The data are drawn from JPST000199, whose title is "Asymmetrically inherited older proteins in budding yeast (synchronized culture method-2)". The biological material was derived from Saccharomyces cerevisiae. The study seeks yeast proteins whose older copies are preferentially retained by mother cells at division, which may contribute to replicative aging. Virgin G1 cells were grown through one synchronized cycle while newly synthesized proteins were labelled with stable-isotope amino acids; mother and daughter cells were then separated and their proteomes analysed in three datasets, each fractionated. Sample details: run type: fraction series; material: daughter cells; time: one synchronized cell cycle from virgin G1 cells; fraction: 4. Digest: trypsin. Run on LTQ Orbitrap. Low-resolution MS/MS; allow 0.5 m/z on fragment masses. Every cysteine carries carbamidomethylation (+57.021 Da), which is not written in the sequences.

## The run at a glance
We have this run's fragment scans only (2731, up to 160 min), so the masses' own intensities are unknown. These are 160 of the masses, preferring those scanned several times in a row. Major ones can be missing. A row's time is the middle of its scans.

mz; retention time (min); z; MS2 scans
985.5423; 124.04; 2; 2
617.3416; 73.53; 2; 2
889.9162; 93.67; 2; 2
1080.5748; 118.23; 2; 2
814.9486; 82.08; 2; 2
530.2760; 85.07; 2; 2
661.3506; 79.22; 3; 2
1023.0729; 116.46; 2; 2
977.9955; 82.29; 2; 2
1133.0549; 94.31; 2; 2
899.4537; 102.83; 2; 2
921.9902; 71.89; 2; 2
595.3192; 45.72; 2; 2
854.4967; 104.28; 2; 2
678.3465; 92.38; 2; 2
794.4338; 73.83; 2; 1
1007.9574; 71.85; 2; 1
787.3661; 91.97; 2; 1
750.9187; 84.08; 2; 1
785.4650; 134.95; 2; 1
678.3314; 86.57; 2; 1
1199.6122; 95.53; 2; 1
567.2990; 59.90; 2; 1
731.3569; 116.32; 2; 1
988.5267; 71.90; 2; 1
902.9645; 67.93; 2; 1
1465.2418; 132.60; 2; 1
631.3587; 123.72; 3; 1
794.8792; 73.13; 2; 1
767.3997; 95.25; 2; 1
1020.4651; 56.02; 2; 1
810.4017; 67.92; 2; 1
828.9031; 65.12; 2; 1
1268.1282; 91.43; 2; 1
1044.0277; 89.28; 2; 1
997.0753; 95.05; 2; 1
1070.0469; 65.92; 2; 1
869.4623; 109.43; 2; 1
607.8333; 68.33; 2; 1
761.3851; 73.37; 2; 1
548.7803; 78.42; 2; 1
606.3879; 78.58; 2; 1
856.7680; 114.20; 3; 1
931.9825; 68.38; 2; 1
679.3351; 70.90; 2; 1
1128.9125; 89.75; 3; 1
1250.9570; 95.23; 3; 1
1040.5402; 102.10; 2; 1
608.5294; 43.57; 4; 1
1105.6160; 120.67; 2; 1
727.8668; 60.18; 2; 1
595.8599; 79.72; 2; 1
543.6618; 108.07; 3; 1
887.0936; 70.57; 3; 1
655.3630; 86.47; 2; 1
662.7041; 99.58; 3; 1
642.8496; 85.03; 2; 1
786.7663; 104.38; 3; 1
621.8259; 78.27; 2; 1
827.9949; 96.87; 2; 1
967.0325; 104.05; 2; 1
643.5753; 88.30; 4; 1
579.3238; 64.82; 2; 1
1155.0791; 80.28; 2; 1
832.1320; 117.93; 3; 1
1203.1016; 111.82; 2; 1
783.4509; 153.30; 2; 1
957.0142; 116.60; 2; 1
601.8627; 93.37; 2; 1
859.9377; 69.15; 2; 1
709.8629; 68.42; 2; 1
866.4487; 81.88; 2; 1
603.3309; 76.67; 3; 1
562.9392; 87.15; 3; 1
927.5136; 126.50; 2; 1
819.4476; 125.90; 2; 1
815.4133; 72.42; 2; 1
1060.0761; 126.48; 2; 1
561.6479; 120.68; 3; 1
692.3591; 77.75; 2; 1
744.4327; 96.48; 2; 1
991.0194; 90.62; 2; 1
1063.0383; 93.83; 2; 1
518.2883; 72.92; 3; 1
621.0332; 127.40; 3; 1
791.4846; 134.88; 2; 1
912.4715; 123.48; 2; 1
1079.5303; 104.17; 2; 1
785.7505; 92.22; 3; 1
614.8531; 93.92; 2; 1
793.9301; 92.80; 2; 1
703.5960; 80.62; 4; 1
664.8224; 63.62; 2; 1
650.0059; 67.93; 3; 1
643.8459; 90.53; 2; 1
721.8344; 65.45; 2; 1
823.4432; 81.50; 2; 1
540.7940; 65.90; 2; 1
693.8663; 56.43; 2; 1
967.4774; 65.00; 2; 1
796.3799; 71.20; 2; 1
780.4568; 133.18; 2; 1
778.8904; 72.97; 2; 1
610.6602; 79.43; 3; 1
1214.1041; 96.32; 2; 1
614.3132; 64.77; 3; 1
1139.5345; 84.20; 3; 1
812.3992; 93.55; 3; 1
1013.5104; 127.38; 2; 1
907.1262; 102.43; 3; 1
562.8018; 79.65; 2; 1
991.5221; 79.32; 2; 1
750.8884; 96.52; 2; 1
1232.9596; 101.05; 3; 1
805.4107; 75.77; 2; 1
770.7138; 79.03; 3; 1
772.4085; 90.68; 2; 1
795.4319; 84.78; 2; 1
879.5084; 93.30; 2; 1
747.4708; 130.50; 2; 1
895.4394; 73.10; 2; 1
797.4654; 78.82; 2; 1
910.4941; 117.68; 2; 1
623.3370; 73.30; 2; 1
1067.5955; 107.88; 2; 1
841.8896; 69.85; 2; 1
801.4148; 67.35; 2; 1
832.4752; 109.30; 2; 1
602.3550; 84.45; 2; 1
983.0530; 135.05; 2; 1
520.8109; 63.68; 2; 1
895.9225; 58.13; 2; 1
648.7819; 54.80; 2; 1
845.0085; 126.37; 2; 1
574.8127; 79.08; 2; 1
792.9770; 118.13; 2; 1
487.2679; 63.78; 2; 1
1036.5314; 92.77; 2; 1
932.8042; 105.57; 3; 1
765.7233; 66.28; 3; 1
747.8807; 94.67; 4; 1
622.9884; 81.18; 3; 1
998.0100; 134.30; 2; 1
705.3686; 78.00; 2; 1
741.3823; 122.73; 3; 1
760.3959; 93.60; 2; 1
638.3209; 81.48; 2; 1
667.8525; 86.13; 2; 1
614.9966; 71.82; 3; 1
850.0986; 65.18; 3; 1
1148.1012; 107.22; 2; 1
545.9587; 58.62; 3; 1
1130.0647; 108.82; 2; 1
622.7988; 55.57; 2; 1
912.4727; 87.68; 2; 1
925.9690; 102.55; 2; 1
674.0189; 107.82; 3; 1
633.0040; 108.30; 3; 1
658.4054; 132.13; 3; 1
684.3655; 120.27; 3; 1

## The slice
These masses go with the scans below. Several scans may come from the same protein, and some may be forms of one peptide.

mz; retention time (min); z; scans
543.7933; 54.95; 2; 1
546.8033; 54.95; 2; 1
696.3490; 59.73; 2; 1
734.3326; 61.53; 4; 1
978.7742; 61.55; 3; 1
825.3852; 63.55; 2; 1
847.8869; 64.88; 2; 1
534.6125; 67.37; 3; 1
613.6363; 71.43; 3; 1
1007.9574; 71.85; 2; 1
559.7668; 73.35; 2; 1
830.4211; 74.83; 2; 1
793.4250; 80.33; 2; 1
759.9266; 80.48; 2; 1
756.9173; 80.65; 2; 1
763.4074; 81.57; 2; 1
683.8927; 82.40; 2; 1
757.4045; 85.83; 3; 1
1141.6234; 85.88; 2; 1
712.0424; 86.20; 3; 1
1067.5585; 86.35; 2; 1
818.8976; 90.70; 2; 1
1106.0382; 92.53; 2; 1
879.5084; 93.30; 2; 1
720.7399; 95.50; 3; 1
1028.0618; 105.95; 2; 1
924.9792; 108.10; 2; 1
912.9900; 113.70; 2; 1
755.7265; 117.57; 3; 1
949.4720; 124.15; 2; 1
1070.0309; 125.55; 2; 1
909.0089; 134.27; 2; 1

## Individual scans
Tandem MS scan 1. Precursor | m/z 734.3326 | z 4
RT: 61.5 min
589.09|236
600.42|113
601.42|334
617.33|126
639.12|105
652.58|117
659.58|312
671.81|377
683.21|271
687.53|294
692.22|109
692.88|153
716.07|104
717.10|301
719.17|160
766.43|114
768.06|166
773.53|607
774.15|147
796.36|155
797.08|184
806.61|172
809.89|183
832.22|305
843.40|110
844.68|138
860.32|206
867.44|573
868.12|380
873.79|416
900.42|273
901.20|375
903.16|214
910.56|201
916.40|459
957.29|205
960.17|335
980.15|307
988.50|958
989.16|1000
Identified fragments: y14++ (809.89) | y15++ (867.44) | y16++ (903.16) | y17++ (960.17) | y18++ (988.50) | y22+++ (773.53) | y24+++ (844.68) | y25+++ (873.79) | y26+++ (916.40) | b6 (617.33) | b9 (860.32)
Assignment: TSQSNVGDAVGNADSVEFNSEHDSPSKR
Est. probability: 99%
From: Myo-inositol transporter 1 (ITR1, P30605)

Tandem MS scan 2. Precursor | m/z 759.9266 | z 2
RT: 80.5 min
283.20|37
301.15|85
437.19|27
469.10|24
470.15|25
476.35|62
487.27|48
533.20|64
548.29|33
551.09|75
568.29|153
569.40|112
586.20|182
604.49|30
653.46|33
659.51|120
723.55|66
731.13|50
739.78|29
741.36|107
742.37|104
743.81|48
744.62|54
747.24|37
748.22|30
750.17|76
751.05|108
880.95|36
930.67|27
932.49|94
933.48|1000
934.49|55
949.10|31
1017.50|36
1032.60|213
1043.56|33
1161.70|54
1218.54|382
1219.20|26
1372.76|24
Identified fragments: y6 (723.55) | y8 (933.48) | y9 (1032.60) | y10 (1161.70) | y11 (1218.54) | y12++ (659.51) | b3 (301.15) | b5 (487.27) | b6 (586.20) | b3-H2O (283.20) | b5-H2O (469.10) | b5-NH3 (470.15) | b6-H2O (568.29) | precursor-H2O++ (751.05) | y8 isotope (934.49)
Assignment: NSVGEVPILQSEIK(+6)
Est. probability: 90%
From: Coatomer subunit beta (SEC26, P41810)

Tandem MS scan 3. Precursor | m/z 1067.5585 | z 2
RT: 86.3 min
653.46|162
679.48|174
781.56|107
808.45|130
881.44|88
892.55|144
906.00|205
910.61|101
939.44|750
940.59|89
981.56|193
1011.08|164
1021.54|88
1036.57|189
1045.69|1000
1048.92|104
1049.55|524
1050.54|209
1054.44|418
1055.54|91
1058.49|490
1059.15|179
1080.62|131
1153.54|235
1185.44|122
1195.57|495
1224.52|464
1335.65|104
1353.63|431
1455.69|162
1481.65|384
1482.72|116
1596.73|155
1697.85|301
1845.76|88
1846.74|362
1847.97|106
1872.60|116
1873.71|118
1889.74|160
Identified fragments: y7 (679.48) | y8 (808.45) | y9 (939.44) | y10 (1054.44) | y11 (1153.54) | y12 (1224.52) | y13 (1353.63) | y14 (1481.65) | y15 (1596.73) | y16 (1697.85) | y17++ (906.00) | y19++ (1011.08) | b6 (653.46) | b7 (781.56) | b8 (910.61) | b9 (981.56) | b10 (1080.62) | b11 (1195.57) | b13 (1455.69) | y13-H2O (1335.65) | b8-H2O (892.55) | precursor-H2O++ (1058.49) | y9 isotope (940.59) | y10 isotope (1055.54) | y14 isotope (1482.72)
Assignment: IPIITDKEAVDMEFGTGAVK
Est. probability: 99%
From: Valine--tRNA ligase, mitochondrial (VAS1, P07806)

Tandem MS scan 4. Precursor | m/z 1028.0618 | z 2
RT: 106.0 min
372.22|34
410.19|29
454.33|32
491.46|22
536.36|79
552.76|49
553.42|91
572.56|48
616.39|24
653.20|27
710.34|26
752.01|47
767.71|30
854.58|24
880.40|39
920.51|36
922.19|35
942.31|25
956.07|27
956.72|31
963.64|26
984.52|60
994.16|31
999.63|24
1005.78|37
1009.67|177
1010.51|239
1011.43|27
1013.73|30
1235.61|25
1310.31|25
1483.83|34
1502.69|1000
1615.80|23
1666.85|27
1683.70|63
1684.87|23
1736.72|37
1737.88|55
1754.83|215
Identified fragments: y4 (372.22) | y6 (572.56) | y14 (1502.69) | y14++ (752.01) | y15 (1615.80) | y17++ (922.19) | b5 (553.42) | b13 (1483.83) | b15 (1683.70) | b16 (1754.83) | b5-NH3 (536.36) | b15-NH3 (1666.85) | b16-NH3 (1737.88) | a9 (984.52) | b15 isotope (1684.87)
Assignment: LVNLLPQSFNDELSLAPGK
Est. probability: 90%
From: Protein SSD1 (SSD1, P24276)

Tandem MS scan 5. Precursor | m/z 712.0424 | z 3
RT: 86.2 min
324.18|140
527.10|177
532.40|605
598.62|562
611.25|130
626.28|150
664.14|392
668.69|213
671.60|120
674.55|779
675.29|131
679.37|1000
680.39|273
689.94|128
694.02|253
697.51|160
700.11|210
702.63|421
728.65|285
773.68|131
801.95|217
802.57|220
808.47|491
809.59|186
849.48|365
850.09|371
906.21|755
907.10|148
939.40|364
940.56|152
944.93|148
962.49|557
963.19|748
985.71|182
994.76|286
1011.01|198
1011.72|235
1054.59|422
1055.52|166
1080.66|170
The same neutral mass as scan 3, in a different charge state and at about the same time. Shared peaks include scan 3's b10, y7, y8, y9, y10, y17++ and y19++.
Identified fragments: y6 (532.40) | y7 (679.37) | y8 (808.47) | y9 (939.40) | y10 (1054.59) | y16++ (849.48) | y17++ (906.21) | y18++ (962.49) | y19++ (1011.01) | y19+++ (674.55) | b3 (324.18) | b10 (1080.66) | b11++ (598.62) | b12++ (664.14) | b13++ (728.65) | b14++ (801.95) | b18++ (944.93) | b19++ (994.76) | b19-H2O++ (985.71) | y7 isotope (680.39) | y8 isotope (809.59) | y9 isotope (940.56) | y10 isotope (1055.52)
Assignment: IPIITDKEAVDMEFGTGAVK
Est. probability: 99%
From: Valine--tRNA ligase, mitochondrial (VAS1, P07806)

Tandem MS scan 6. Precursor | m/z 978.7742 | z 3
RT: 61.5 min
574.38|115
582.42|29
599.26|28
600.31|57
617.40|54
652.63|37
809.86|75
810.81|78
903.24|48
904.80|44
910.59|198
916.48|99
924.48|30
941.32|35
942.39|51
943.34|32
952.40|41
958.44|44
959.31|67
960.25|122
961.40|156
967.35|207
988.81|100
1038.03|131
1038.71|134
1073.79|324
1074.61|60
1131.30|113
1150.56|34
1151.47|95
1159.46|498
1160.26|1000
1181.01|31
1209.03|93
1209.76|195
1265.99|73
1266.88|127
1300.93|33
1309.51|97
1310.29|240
Same neutral mass as scan 1, in a different charge state and at about the same time. Recurring here: that scan's b6, y14++, y16++, y17++, y18++ and y26+++.
Identified fragments: y5 (574.38) | y14++ (809.86) | y16++ (903.24) | y17++ (960.25) | y18++ (988.81) | y19++ (1038.03) | y20++ (1073.79) | y21++ (1131.30) | y22++ (1159.46) | y23++ (1209.03) | y24++ (1265.99) | y25++ (1309.51) | y26+++ (916.48) | b6 (617.40) | b10 (959.31) | b23++ (1181.01) | y22-H2O++ (1150.56) | b6-H2O (599.26) | b6-NH3 (600.31) | b10-NH3 (942.39) | b10-NH3 isotope (943.34)
Assignment: TSQSNVGDAVGNADSVEFNSEHDSPSKR
Est. probability: 90%
From: Myo-inositol transporter 1 (ITR1, P30605)

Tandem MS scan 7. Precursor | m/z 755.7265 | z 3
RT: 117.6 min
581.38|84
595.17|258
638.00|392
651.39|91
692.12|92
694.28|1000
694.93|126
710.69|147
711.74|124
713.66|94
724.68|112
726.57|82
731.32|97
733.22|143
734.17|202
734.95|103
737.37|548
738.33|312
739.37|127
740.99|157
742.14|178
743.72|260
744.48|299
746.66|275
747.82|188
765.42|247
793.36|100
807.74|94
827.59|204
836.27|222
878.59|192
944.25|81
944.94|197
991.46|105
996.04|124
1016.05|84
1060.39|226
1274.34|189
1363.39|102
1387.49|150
Identified fragments: y5 (651.39) | y6 (765.42) | y7 (878.59) | y8 (991.46) | y12++ (731.32) | y14++ (836.27) | b5 (595.17) | b6 (692.12) | b10++ (581.38) | b11++ (638.00) | b12 (1387.49) | b12++ (694.28) | b14++ (807.74) | b17++ (996.04) | b18++ (1060.39)
Assignment: MSFTQPINEILILNDNFQK
Est. probability: 90%
From: Nucleoporin NUP82 (NUP82, P40368)

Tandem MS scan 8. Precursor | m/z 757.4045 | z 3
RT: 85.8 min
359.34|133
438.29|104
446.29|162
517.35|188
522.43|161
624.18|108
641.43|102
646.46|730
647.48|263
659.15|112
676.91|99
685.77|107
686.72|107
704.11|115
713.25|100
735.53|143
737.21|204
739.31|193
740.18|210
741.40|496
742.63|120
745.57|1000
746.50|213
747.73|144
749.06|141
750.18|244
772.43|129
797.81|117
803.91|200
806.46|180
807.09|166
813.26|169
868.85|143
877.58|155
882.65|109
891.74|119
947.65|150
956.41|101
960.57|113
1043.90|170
Identified fragments: y3 (359.34) | y4 (446.29) | y5 (517.35) | y6 (646.46) | y7 (745.57) | y9 (960.57) | y14++ (750.18) | y15++ (806.46) | y17++ (891.74) | b8 (772.43) | b14++ (713.25) | b16++ (813.26) | b17++ (877.58) | b19-H2O++ (947.65) | y6 isotope (647.48) | y7 isotope (746.50)
Assignment: SGNDDGLIKPVITNTVEASALR
Est. probability: 99%
From: ATP-dependent RNA helicase ROK1 (ROK1, P45818)

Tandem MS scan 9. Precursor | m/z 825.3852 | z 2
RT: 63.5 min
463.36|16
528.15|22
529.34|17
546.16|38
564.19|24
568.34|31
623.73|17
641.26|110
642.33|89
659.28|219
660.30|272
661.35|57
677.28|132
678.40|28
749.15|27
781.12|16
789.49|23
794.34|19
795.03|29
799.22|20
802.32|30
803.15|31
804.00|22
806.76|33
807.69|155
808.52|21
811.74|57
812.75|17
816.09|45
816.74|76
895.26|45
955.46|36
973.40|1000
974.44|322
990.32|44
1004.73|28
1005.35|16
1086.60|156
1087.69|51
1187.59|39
Identified fragments: y7 (789.49) | y9 (973.40) | y10 (1086.60) | y11 (1187.59) | b5 (564.19) | b6 (677.28) | b9 (990.32) | y9-H2O (955.46) | b6-H2O (659.28) | y6 or b6-NH3 (660.30) | b6 isotope (678.40) | y9 isotope (974.44) | y10 isotope (1087.69)
Assignment: CSNTTLPSEPLDTSK
Est. probability: 90%
From: D-arabinono-1,4-lactone oxidase (ALO1, P54783)

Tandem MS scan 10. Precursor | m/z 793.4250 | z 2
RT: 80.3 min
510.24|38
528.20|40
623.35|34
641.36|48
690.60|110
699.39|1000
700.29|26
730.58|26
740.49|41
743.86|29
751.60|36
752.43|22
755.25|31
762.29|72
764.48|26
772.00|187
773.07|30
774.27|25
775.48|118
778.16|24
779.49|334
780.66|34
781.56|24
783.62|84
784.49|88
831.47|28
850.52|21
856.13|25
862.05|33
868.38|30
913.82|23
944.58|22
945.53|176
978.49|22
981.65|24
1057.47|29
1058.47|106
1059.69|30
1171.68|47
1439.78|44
Identified fragments: y7 (831.47) | y8 (945.53) | y9 (1058.47) | y10 (1171.68) | y12++ (699.39) | b5 (528.20) | b6 (641.36) | b7 (755.25) | y12-H2O++ (690.60) | b5-H2O (510.24) | b6-H2O (623.35) | precursor-H2O++ (784.49)
Assignment: TSPEIINTTYEALK(+6)
Est. probability: 90%
From: SAGA complex/NuA4 acetyltransferase complex subunit TRA1 (TRA1, P38811)

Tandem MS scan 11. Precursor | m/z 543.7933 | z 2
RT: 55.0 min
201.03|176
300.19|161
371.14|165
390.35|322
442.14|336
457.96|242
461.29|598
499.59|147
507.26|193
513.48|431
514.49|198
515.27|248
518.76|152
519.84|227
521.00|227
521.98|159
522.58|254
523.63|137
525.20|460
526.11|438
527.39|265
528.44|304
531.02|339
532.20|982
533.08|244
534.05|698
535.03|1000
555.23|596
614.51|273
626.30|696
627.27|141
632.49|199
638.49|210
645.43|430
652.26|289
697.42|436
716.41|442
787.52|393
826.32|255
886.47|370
Identified fragments: y3 (390.35) | y4 (461.29) | y5 (532.20) | y6 (645.43) | y7 (716.41) | y8 (787.52) | y9 (886.47) | b2 (201.03) | b3 (300.19) | b4 (371.14) | b5 (442.14) | b6 (555.23) | b7 (626.30) | b8 (697.42) | b9 (826.32) | y5-NH3 (515.27) | precursor-H2O++ (535.03) | y5 isotope (533.08) | b7 isotope (627.27)
Assignment: AEVAALAAENK
Est. probability: 99%
From: ATP-dependent 6-phosphofructokinase subunit alpha (PFK1, P16861)

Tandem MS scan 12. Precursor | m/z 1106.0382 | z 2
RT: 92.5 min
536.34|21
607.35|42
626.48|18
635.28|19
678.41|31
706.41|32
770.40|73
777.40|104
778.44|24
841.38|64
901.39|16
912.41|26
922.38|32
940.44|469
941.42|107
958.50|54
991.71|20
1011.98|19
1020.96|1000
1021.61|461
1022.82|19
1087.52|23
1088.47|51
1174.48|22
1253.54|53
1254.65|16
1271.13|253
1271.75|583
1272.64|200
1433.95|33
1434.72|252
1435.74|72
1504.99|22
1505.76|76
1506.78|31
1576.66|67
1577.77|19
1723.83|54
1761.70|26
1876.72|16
Identified fragments: y6 (626.48) | y8 (901.39) | y9 (958.50) | y10 (1087.52) | y11 (1174.48) | y12 (1271.75) | y13 (1434.72) | y14 (1505.76) | y15 (1576.66) | y16 (1723.83) | y19++ (1020.96) | b6 (635.28) | b7 (706.41) | b8 (777.40) | b9 (940.44) | b9-H2O (922.38) | a6 (607.35) | a7 (678.41) | a9 (912.41) | b8 isotope (778.44) | b9 isotope (941.42) | y12 isotope (1272.64) | y13 isotope (1435.74) | y14 isotope (1506.78) | y15 isotope (1577.77)
Assignment: AVPGYFAAYPSEGFQGLDSTK(+6)
Est. probability: 99%
From: Probable phosphoglycerate mutase PMU1 (PMU1, P36069)

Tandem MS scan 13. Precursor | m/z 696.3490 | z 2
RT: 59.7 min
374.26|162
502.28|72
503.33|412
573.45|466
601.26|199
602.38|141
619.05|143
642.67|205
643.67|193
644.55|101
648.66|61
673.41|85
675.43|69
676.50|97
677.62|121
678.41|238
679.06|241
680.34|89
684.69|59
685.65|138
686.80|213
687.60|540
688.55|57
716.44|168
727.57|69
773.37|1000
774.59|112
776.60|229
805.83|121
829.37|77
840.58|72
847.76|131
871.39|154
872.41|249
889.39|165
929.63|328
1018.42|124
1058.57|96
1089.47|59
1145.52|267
Identified fragments: y3 (374.26) | y4 (503.33) | y6 (716.44) | y7 (773.37) | y8 (872.41) | y9 (929.63) | y10 (1058.57) | y11 (1145.52) | y11++ (573.45) | b7 (676.50) | b9 (889.39) | b10 (1018.42) | b11 (1089.47) | b5-H2O (502.28) | b6-H2O (601.26) | b9-H2O (871.39) | precursor-H2O++ (687.60)
Assignment: FVSEGVGNVEAQR
Est. probability: 99%
From: Protein FYV6 (FYV6, P53913)

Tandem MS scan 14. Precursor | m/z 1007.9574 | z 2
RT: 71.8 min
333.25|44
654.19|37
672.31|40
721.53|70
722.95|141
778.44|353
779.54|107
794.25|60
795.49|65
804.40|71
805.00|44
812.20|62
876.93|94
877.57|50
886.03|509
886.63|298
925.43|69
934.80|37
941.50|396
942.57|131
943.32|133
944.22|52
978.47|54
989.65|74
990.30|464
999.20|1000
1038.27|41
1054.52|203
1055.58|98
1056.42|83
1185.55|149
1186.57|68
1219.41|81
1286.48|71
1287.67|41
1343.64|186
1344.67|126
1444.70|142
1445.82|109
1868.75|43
Identified fragments: y3 (333.25) | y6 (721.53) | y7 (778.44) | y8 (941.50) | y9 (1054.52) | y10 (1185.55) | y11 (1286.48) | y12 (1343.64) | y13 (1444.70) | y13++ (722.95) | y14++ (804.40) | y15++ (886.03) | b16 (1868.75) | y14-H2O++ (795.49) | y15-H2O++ (876.93) | b5-H2O (654.19) | b7-H2O (812.20) | b8-H2O (943.32) | b10-H2O (1219.41) | precursor-H2O++ (999.20) | y7 isotope (779.54) | y8 isotope (942.57) | b8-H2O isotope (944.22) | y9 isotope (1055.58) | y10 isotope (1186.57) | y11 isotope (1287.67) | y12 isotope (1344.67) | y13 isotope (1445.82)
Assignment: EDYYTGTMIYGPYKGEK
Est. probability: 99%
From: Leucine--tRNA ligase, cytoplasmic (CDC60, P26637)

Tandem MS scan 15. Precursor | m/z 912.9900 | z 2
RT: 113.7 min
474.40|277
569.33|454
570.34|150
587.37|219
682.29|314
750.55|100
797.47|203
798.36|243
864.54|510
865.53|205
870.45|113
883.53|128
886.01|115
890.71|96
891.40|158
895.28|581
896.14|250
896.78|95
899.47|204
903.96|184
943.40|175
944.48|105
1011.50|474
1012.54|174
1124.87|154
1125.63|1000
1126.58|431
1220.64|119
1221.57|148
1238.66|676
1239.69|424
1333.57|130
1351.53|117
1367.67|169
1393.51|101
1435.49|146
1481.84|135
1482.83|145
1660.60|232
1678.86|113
Identified fragments: y4 (474.40) | y6 (750.55) | y7 (864.54) | y8 (1011.50) | y9 (1125.63) | y10 (1238.66) | y11 (1367.67) | y12 (1481.84) | y13++ (798.36) | b11 (1351.53) | b14 (1678.86) | b5-H2O (569.33) | b6-H2O (682.29) | b7-NH3 (797.47) | b8-H2O (943.40) | b10-NH3 (1221.57) | b11-H2O (1333.57) | y5 or b5 (587.37) | b10-H2O or y10-H2O (1220.64) | precursor-H2O++ (903.96) | y7 isotope (865.53) | y8 isotope (1012.54) | y9 isotope (1126.58) | y10 isotope (1239.69) | y12 isotope (1482.83)
Assignment: ETINELNFNYLTLLK
Est. probability: 99%
From: Protein PDC2 (PDC2, P32896)

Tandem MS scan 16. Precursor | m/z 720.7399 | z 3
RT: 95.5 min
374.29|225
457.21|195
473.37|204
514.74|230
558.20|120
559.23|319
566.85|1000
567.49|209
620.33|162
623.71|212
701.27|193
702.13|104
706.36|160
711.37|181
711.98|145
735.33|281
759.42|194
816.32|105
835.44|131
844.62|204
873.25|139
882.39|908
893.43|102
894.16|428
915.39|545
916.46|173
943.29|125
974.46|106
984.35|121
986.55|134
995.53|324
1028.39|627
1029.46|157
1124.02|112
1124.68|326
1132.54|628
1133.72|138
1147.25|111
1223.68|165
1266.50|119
Identified fragments: y10 (1132.54) | y10++ (566.85) | y11++ (623.71) | y13++ (701.27) | y17++ (894.16) | y18++ (974.46) | b7 (759.42) | b8 (816.32) | b9 (915.39) | b10 (1028.39) | b10++ (514.74) | b12++ (620.33) | b19-H2O++ (995.53) | b9 isotope (916.46) | b10 isotope (1029.46) | y10 isotope (1133.72)
Assignment: VICASEVGVIPIENSLVVQK(+6)
Est. probability: 90%
From: Glutamate synthase [NADH] (GLT1, Q12680)

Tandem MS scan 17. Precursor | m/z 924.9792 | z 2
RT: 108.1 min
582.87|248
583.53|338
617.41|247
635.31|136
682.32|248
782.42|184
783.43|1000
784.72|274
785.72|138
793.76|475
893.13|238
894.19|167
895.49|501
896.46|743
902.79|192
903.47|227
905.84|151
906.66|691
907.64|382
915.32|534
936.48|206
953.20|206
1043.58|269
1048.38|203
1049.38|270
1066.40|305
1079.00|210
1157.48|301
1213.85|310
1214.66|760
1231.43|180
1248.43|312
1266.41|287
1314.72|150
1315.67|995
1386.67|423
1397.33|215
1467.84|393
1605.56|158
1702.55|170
Identified fragments: y5 (583.53) | y6 (682.32) | y7 (783.43) | y8 (896.46) | y9 (1043.58) | y10 (1157.48) | y11 (1214.66) | y12 (1315.67) | y13 (1386.67) | y15++ (793.76) | b6 (635.31) | b9 (953.20) | b10 (1066.40) | b12 (1266.41) | b6-H2O (617.41) | b9-NH3 (936.48) | b10-H2O (1048.38) | b10-NH3 (1049.38)
Assignment: YVAEATGNFITVMDALK(+6)
Est. probability: 99%
From: Vacuolar protein sorting-associated protein 28 (VPS28, Q02767)

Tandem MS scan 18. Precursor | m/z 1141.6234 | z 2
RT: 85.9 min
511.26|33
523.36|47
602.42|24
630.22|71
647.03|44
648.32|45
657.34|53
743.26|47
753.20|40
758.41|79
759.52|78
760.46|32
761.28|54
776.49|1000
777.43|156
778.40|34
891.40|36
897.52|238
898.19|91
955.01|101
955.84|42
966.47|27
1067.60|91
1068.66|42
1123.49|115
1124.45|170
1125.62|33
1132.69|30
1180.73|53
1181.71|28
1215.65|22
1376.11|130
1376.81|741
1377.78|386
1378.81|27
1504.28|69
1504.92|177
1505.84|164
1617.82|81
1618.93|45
Identified fragments: y5 (523.36) | y9 (966.47) | y10 (1067.60) | y11 (1180.73) | y13 (1376.81) | y17++ (897.52) | y18++ (955.01) | b12 (1215.65) | precursor-H2O++ (1132.69) | y10 isotope (1068.66) | y11 isotope (1181.71) | y13 isotope (1377.78)
Assignment: SGNDDGLIK(+6)PVITNTVEASALR(+6)
Est. probability: 90%
From: ATP-dependent RNA helicase ROK1 (ROK1, P45818)

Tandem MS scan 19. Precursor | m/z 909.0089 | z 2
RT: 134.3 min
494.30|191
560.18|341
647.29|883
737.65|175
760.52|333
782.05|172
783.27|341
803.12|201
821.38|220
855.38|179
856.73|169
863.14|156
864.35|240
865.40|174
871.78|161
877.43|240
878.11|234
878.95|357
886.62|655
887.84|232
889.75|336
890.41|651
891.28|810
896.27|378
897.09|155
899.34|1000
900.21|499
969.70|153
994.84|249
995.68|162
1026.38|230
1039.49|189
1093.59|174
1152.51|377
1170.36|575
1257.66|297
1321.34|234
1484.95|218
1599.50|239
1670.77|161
Identified fragments: y5 (560.18) | y6 (647.29) | y7 (760.52) | b12 (1257.66) | b14 (1484.95) | b16 (1670.77) | y8-H2O (855.38) | b5-H2O (494.30) | b10-H2O (1039.49)
Assignment: TIILAAMETILSNLDAK
Est. probability: 90%
From: U3 small nucleolar RNA-associated protein 10 (UTP10, P42945)

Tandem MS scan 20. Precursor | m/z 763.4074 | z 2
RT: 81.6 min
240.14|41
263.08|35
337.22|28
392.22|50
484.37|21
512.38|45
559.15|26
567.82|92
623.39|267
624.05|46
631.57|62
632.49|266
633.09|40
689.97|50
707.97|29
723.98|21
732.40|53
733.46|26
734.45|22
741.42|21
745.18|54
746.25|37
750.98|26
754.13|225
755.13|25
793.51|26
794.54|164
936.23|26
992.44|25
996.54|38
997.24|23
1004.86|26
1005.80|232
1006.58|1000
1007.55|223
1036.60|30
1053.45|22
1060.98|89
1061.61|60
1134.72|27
Identified fragments: nothing assigned
Assignment: not identified

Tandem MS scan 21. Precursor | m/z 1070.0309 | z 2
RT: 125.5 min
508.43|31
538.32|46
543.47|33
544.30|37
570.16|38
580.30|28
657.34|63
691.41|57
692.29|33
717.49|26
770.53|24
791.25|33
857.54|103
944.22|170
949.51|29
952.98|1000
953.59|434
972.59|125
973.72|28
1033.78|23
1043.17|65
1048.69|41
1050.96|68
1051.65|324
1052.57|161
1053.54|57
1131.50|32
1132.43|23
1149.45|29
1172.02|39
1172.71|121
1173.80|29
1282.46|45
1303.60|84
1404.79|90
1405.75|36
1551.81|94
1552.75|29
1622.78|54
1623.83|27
Identified fragments: y4 (544.30) | y5 (657.34) | y6 (770.53) | y7 (857.54) | y8 (972.59) | y10 (1172.71) | y11 (1303.60) | y12 (1404.79) | y13 (1551.81) | y14 (1622.78) | y17++ (952.98) | b12 (1282.46) | y17-H2O++ (944.22) | b6-H2O (570.16) | b7-H2O (717.49) | b9-H2O (949.51) | b10-NH3 (1051.65) | b11-H2O (1149.45) | y8 isotope (973.72) | b10-NH3 isotope (1052.57) | y10 isotope (1173.80) | y12 isotope (1405.75) | y13 isotope (1552.75) | y14 isotope (1623.83)
Assignment: SFPGQAFTMTVDSILYEAR(+6)
Est. probability: 99%
From: Spermine synthase SPE4 (SPE4, Q12455)

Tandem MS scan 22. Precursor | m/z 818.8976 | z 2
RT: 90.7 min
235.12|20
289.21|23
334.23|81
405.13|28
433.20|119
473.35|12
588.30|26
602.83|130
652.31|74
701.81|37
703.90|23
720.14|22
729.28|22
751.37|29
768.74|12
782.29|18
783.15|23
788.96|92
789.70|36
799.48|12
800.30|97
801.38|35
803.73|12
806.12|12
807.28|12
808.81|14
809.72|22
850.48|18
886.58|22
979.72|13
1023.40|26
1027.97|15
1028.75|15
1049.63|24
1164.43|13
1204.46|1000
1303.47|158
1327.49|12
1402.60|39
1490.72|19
Identified fragments: y3 (473.35) | y4 (588.30) | y5 (751.37) | y9 (1204.46) | y9++ (602.83) | y10 (1303.47) | y10++ (652.31) | y11 (1402.60) | y11++ (701.81) | b2 (235.12) | b3 (334.23) | b4 (433.20) | b8 (886.58) | b9 (1049.63) | b12 (1490.72) | a4 (405.13)
Assignment: SFVVPQEVYDYYK
Est. probability: 99%
From: Transketolase 2 (TKL2, P33315)

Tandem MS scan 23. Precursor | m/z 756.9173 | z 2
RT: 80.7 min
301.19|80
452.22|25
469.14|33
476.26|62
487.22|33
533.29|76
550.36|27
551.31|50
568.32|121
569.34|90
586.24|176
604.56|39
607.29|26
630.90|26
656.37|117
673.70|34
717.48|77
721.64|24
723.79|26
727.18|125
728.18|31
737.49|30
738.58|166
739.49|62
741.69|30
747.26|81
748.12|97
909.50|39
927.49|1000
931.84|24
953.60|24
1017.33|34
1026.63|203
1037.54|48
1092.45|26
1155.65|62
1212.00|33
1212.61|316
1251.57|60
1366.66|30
Against scan 2, the neutral mass is about 6.02 Da lighter. Recurring here: that scan's b3, b5 and b6. Moved by the same mass: scan 2's y6 to 717.48, y8 to 927.49, y9 to 1026.63, y10 to 1155.65, y11 to 1212.61.
Identified fragments: y4 (476.26) | y6 (717.48) | y8 (927.49) | y9 (1026.63) | y10 (1155.65) | y11 (1212.61) | y12++ (656.37) | b3 (301.19) | b5 (487.22) | b6 (586.24) | b10 (1037.54) | b13 (1366.66) | b5-H2O (469.14) | b6-H2O (568.32) | precursor-H2O++ (748.12)
Assignment: NSVGEVPILQSEIK
Est. probability: 99%
From: Coatomer subunit beta (SEC26, P41810)

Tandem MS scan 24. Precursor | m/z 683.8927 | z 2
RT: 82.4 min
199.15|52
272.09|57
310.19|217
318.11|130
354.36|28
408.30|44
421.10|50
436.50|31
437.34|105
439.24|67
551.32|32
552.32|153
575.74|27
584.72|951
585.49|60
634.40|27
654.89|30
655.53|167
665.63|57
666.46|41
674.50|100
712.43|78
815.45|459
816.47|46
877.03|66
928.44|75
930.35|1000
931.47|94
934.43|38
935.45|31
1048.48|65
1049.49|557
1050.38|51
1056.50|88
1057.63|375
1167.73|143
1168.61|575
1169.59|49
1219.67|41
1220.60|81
Identified fragments: nothing assigned
Assignment: unidentified

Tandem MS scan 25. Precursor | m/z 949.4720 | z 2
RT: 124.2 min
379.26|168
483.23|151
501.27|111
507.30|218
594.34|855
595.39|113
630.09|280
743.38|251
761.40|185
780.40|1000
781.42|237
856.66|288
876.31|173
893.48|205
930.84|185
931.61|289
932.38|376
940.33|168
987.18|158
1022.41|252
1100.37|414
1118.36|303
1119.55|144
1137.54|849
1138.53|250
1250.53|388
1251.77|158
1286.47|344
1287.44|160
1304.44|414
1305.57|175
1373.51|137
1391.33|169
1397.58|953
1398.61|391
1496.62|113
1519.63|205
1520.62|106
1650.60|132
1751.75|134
Identified fragments: y3 (379.26) | y4 (507.30) | y5 (594.34) | y6 (780.40) | y7 (893.48) | y8 (1022.41) | y9 (1137.54) | y10 (1250.53) | y11 (1397.58) | y12 (1496.62) | y14++ (856.66) | b5 (501.27) | b7 (761.40) | b10 (1118.36) | b11 (1304.44) | b13 (1519.63) | b14 (1650.60) | b15 (1751.75) | b5-H2O (483.23) | b6-H2O (630.09) | b7-H2O (743.38) | b10-H2O (1100.37) | b11-H2O (1286.47) | b12-H2O (1373.51) | b8 or y7-NH3 (876.31) | precursor-H2O++ (940.33) | y5 isotope (595.39) | y6 isotope (781.42) | b10 isotope (1119.55) | y9 isotope (1138.53) | b11-H2O isotope (1287.44) | b11 isotope (1305.57) | y11 isotope (1398.61) | b13 isotope (1520.62)
Assignment: SVSQVFIDEIWSQMTK
Est. probability: 99%
From: Vacuolar protein-sorting-associated protein 25 (VPS25, P47142)

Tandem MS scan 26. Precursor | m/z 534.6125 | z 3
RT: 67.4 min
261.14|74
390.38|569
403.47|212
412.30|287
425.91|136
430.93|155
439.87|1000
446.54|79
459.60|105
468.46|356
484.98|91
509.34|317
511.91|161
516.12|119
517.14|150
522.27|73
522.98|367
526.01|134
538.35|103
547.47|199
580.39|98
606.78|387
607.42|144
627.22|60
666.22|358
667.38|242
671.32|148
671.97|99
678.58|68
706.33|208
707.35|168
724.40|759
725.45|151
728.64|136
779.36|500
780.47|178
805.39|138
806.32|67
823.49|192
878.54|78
Identified fragments: y4 (509.34) | y5 (580.39) | y6 (667.38) | y7 (724.40) | y8 (823.49) | y8++ (412.30) | b7 (666.22) | b8 (779.36) | b8++ (390.38) | b9 (878.54) | b9++ (439.87) | b10++ (468.46) | b11++ (511.91) | b12++ (547.47) | y7-H2O (706.33) | b9-H2O++ (430.93) | b12-H2O++ (538.35) | b8 isotope (780.47)
Assignment: DHGEGGIIVGSALENK(+6)
Est. probability: 90%
From: Orotate phosphoribosyltransferase 1 (URA5, P13298)

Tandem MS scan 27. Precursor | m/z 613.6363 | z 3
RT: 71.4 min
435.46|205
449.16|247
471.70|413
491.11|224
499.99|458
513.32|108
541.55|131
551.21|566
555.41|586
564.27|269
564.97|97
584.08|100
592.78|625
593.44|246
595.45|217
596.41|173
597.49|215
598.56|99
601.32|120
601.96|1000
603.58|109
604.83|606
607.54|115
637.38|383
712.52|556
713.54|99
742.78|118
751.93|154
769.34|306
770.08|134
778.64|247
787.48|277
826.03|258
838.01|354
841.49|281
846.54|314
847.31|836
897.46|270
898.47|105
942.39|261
Identified fragments: y5 (597.49) | y6 (712.52) | y7 (841.49) | y8 (942.39) | y8++ (471.70) | y10++ (601.96) | b6 (637.38) | b8 (897.46) | b9++ (499.99) | b10++ (564.27) | b13++ (751.93) | b14++ (787.48) | y13++ or b14-H2O++ (778.64) | y5 isotope (598.56) | y6 isotope (713.54) | b8 isotope (898.47)
Assignment: AVIHDTPYTEDMEALK(+6)
Est. probability: 99%
From: Protein SSD1 (SSD1, P24276)

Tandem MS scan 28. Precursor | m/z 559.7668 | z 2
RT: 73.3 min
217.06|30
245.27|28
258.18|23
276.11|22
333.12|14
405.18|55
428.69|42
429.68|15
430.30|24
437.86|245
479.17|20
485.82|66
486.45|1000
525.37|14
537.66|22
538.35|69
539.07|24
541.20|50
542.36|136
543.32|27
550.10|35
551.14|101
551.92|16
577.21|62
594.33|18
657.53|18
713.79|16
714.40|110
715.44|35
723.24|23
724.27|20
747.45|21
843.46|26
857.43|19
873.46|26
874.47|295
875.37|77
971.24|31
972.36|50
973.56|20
Identified fragments: y4 (542.36) | y6 (714.40) | y7 (874.47) | y7++ (437.86) | y8++ (486.45) | b2 (245.27) | b3 (405.18) | b5 (577.21) | y7-H2O++ (428.69) | a2 (217.06) | y4 isotope (543.32) | y6 isotope (715.44) | y7 isotope (875.37)
Assignment: FPCGDFLEK(+6)
Est. probability: 99%
From: Arginine--tRNA ligase, cytoplasmic (YDR341C, Q05506)

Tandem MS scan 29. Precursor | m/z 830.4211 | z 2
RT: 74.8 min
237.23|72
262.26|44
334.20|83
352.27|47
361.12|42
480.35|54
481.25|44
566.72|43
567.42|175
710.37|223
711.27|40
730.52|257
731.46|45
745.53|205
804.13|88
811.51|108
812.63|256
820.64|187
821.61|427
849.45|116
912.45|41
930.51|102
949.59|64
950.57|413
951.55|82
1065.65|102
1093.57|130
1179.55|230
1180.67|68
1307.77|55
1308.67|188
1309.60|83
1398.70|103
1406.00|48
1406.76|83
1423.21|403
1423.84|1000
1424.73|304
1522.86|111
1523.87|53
Identified fragments: nothing assigned
Assignment: none found

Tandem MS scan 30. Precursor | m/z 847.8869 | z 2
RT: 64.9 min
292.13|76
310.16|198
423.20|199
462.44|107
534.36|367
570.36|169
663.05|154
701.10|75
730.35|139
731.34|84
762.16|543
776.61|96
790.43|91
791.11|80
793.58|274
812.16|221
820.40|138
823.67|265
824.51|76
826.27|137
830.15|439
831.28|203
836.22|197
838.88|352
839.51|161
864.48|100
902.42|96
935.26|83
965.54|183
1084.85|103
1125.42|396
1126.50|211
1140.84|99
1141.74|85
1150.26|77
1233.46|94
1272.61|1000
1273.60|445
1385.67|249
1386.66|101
Identified fragments: y4 (462.44) | y7 (793.58) | y8 (864.48) | y9 (965.54) | y10 (1125.42) | y11 (1272.61) | y12 (1385.67) | y13++ (762.16) | y14++ (790.43) | b3 (310.16) | b4 (423.20) | b5 (570.36) | b6 (730.35) | b8 (902.42) | b11 (1233.46) | b3-H2O (292.13) | precursor-H2O++ (838.88) | b6 isotope (731.34) | y10 isotope (1126.50) | y11 isotope (1273.60) | y12 isotope (1386.66)
Assignment: DGHIFCTASEDTTIK
Est. probability: 99%
From: tRNA (34-2'-O)-methyltransferase regulator RTT10 (RTT10, Q08924)

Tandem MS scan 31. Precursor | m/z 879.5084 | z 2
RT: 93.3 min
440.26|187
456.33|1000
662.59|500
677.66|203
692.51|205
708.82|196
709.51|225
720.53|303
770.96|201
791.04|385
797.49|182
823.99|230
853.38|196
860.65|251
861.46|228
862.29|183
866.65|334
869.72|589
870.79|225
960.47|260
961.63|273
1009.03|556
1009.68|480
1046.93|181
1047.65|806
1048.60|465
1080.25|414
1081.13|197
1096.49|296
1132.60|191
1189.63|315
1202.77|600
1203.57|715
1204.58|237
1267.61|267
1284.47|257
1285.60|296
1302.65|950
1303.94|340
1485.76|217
Identified fragments: y6 (662.59) | y9 (961.63) | y11 (1132.60) | y12 (1189.63) | y13 (1303.94) | y14++ (708.82) | b8 (797.49) | b11 (1096.49) | y13-H2O (1285.60)
Assignment: VIEINGGNADISLPIVK(+6)
Est. probability: 75%
From: RQC trigger complex subunit CUE3 (CUE3, P53137), if the peptide is right

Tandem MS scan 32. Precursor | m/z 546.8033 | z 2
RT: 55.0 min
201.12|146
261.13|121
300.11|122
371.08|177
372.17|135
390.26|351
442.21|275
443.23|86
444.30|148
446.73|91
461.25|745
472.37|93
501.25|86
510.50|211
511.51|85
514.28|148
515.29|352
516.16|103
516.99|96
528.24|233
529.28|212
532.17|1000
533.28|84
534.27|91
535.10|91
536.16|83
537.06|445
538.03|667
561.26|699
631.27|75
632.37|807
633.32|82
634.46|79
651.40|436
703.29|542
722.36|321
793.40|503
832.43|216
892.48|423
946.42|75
Relative to scan 11, the neutral mass is about 6.02 Da heavier. Recurring here: scan 11's b2, b3, b4 and b5. Shifted by that mass: scan 11's y6 to 651.40, y7 to 722.36, y8 to 793.40, y9 to 892.48.
Identified fragments: y6 (651.40) | y7 (722.36) | y8 (793.40) | y9 (892.48) | y9++ (446.73) | b2 (201.12) | b3 (300.11) | b4 (371.08) | b5 (442.21) | precursor-H2O++ (538.03) | b5 isotope (443.23)
Assignment: AEVAALAAENK(+6)
Est. probability: 99%
From: ATP-dependent 6-phosphofructokinase subunit alpha (PFK1, P16861)

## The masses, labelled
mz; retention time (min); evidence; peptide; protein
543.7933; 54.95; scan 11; AEVAALAAENK; PFK1
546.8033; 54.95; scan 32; AEVAALAAENK(+6); PFK1
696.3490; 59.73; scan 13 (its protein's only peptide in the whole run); FVSEGVGNVEAQR; FYV6 (rests on one peptide)
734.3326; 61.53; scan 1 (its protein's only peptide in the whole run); TSQSNVGDAVGNADSVEFNSEHDSPSKR; ITR1 (rests on one peptide)
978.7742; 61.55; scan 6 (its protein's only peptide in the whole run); TSQSNVGDAVGNADSVEFNSEHDSPSKR; ITR1 (rests on one peptide)
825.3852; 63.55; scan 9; CSNTTLPSEPLDTSK; ALO1
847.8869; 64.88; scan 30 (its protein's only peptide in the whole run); DGHIFCTASEDTTIK; RTT10 (rests on one peptide)
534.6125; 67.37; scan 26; DHGEGGIIVGSALENK(+6); URA5
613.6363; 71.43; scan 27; AVIHDTPYTEDMEALK(+6); SSD1
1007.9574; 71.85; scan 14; EDYYTGTMIYGPYKGEK; CDC60
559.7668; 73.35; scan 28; FPCGDFLEK(+6); YDR341C
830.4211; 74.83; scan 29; unlabelled; -
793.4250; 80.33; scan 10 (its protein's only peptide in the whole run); TSPEIINTTYEALK(+6); TRA1 (rests on one peptide)
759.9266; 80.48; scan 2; NSVGEVPILQSEIK(+6); SEC26
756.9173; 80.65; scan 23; NSVGEVPILQSEIK; SEC26
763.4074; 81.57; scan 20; unlabelled; -
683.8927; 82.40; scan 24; unlabelled; -
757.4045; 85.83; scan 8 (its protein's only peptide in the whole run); SGNDDGLIKPVITNTVEASALR; ROK1 (rests on one peptide)
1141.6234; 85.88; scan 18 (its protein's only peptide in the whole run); SGNDDGLIK(+6)PVITNTVEASALR(+6); ROK1 (rests on one peptide)
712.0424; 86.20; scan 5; IPIITDKEAVDMEFGTGAVK; VAS1
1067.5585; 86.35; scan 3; IPIITDKEAVDMEFGTGAVK; VAS1
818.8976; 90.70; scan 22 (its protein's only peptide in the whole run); SFVVPQEVYDYYK; TKL2 (rests on one peptide)
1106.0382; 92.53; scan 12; AVPGYFAAYPSEGFQGLDSTK(+6); PMU1
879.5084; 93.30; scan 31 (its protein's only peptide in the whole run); VIEINGGNADISLPIVK(+6) (uncertain); CUE3, if the peptide is right (rests on one peptide)
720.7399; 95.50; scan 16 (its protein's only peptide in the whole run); VICASEVGVIPIENSLVVQK(+6); GLT1 (rests on one peptide)
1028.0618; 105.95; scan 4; LVNLLPQSFNDELSLAPGK; SSD1
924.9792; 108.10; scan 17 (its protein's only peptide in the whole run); YVAEATGNFITVMDALK(+6); VPS28 (rests on one peptide)
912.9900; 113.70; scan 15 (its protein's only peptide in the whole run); ETINELNFNYLTLLK; PDC2 (rests on one peptide)
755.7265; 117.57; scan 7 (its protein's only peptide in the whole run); MSFTQPINEILILNDNFQK; NUP82 (rests on one peptide)
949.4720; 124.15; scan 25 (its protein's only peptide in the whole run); SVSQVFIDEIWSQMTK; VPS25 (rests on one peptide)
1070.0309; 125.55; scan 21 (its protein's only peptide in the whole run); SFPGQAFTMTVDSILYEAR(+6); SPE4 (rests on one peptide)
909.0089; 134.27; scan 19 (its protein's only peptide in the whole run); TIILAAMETILSNLDAK; UTP10 (rests on one peptide)

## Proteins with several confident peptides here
- Scans 4 and 27: 2 peptides of Protein SSD1 (SSD1, P24276). These scans cover residues 760-778 and 1012-1027 of its 1250 residues.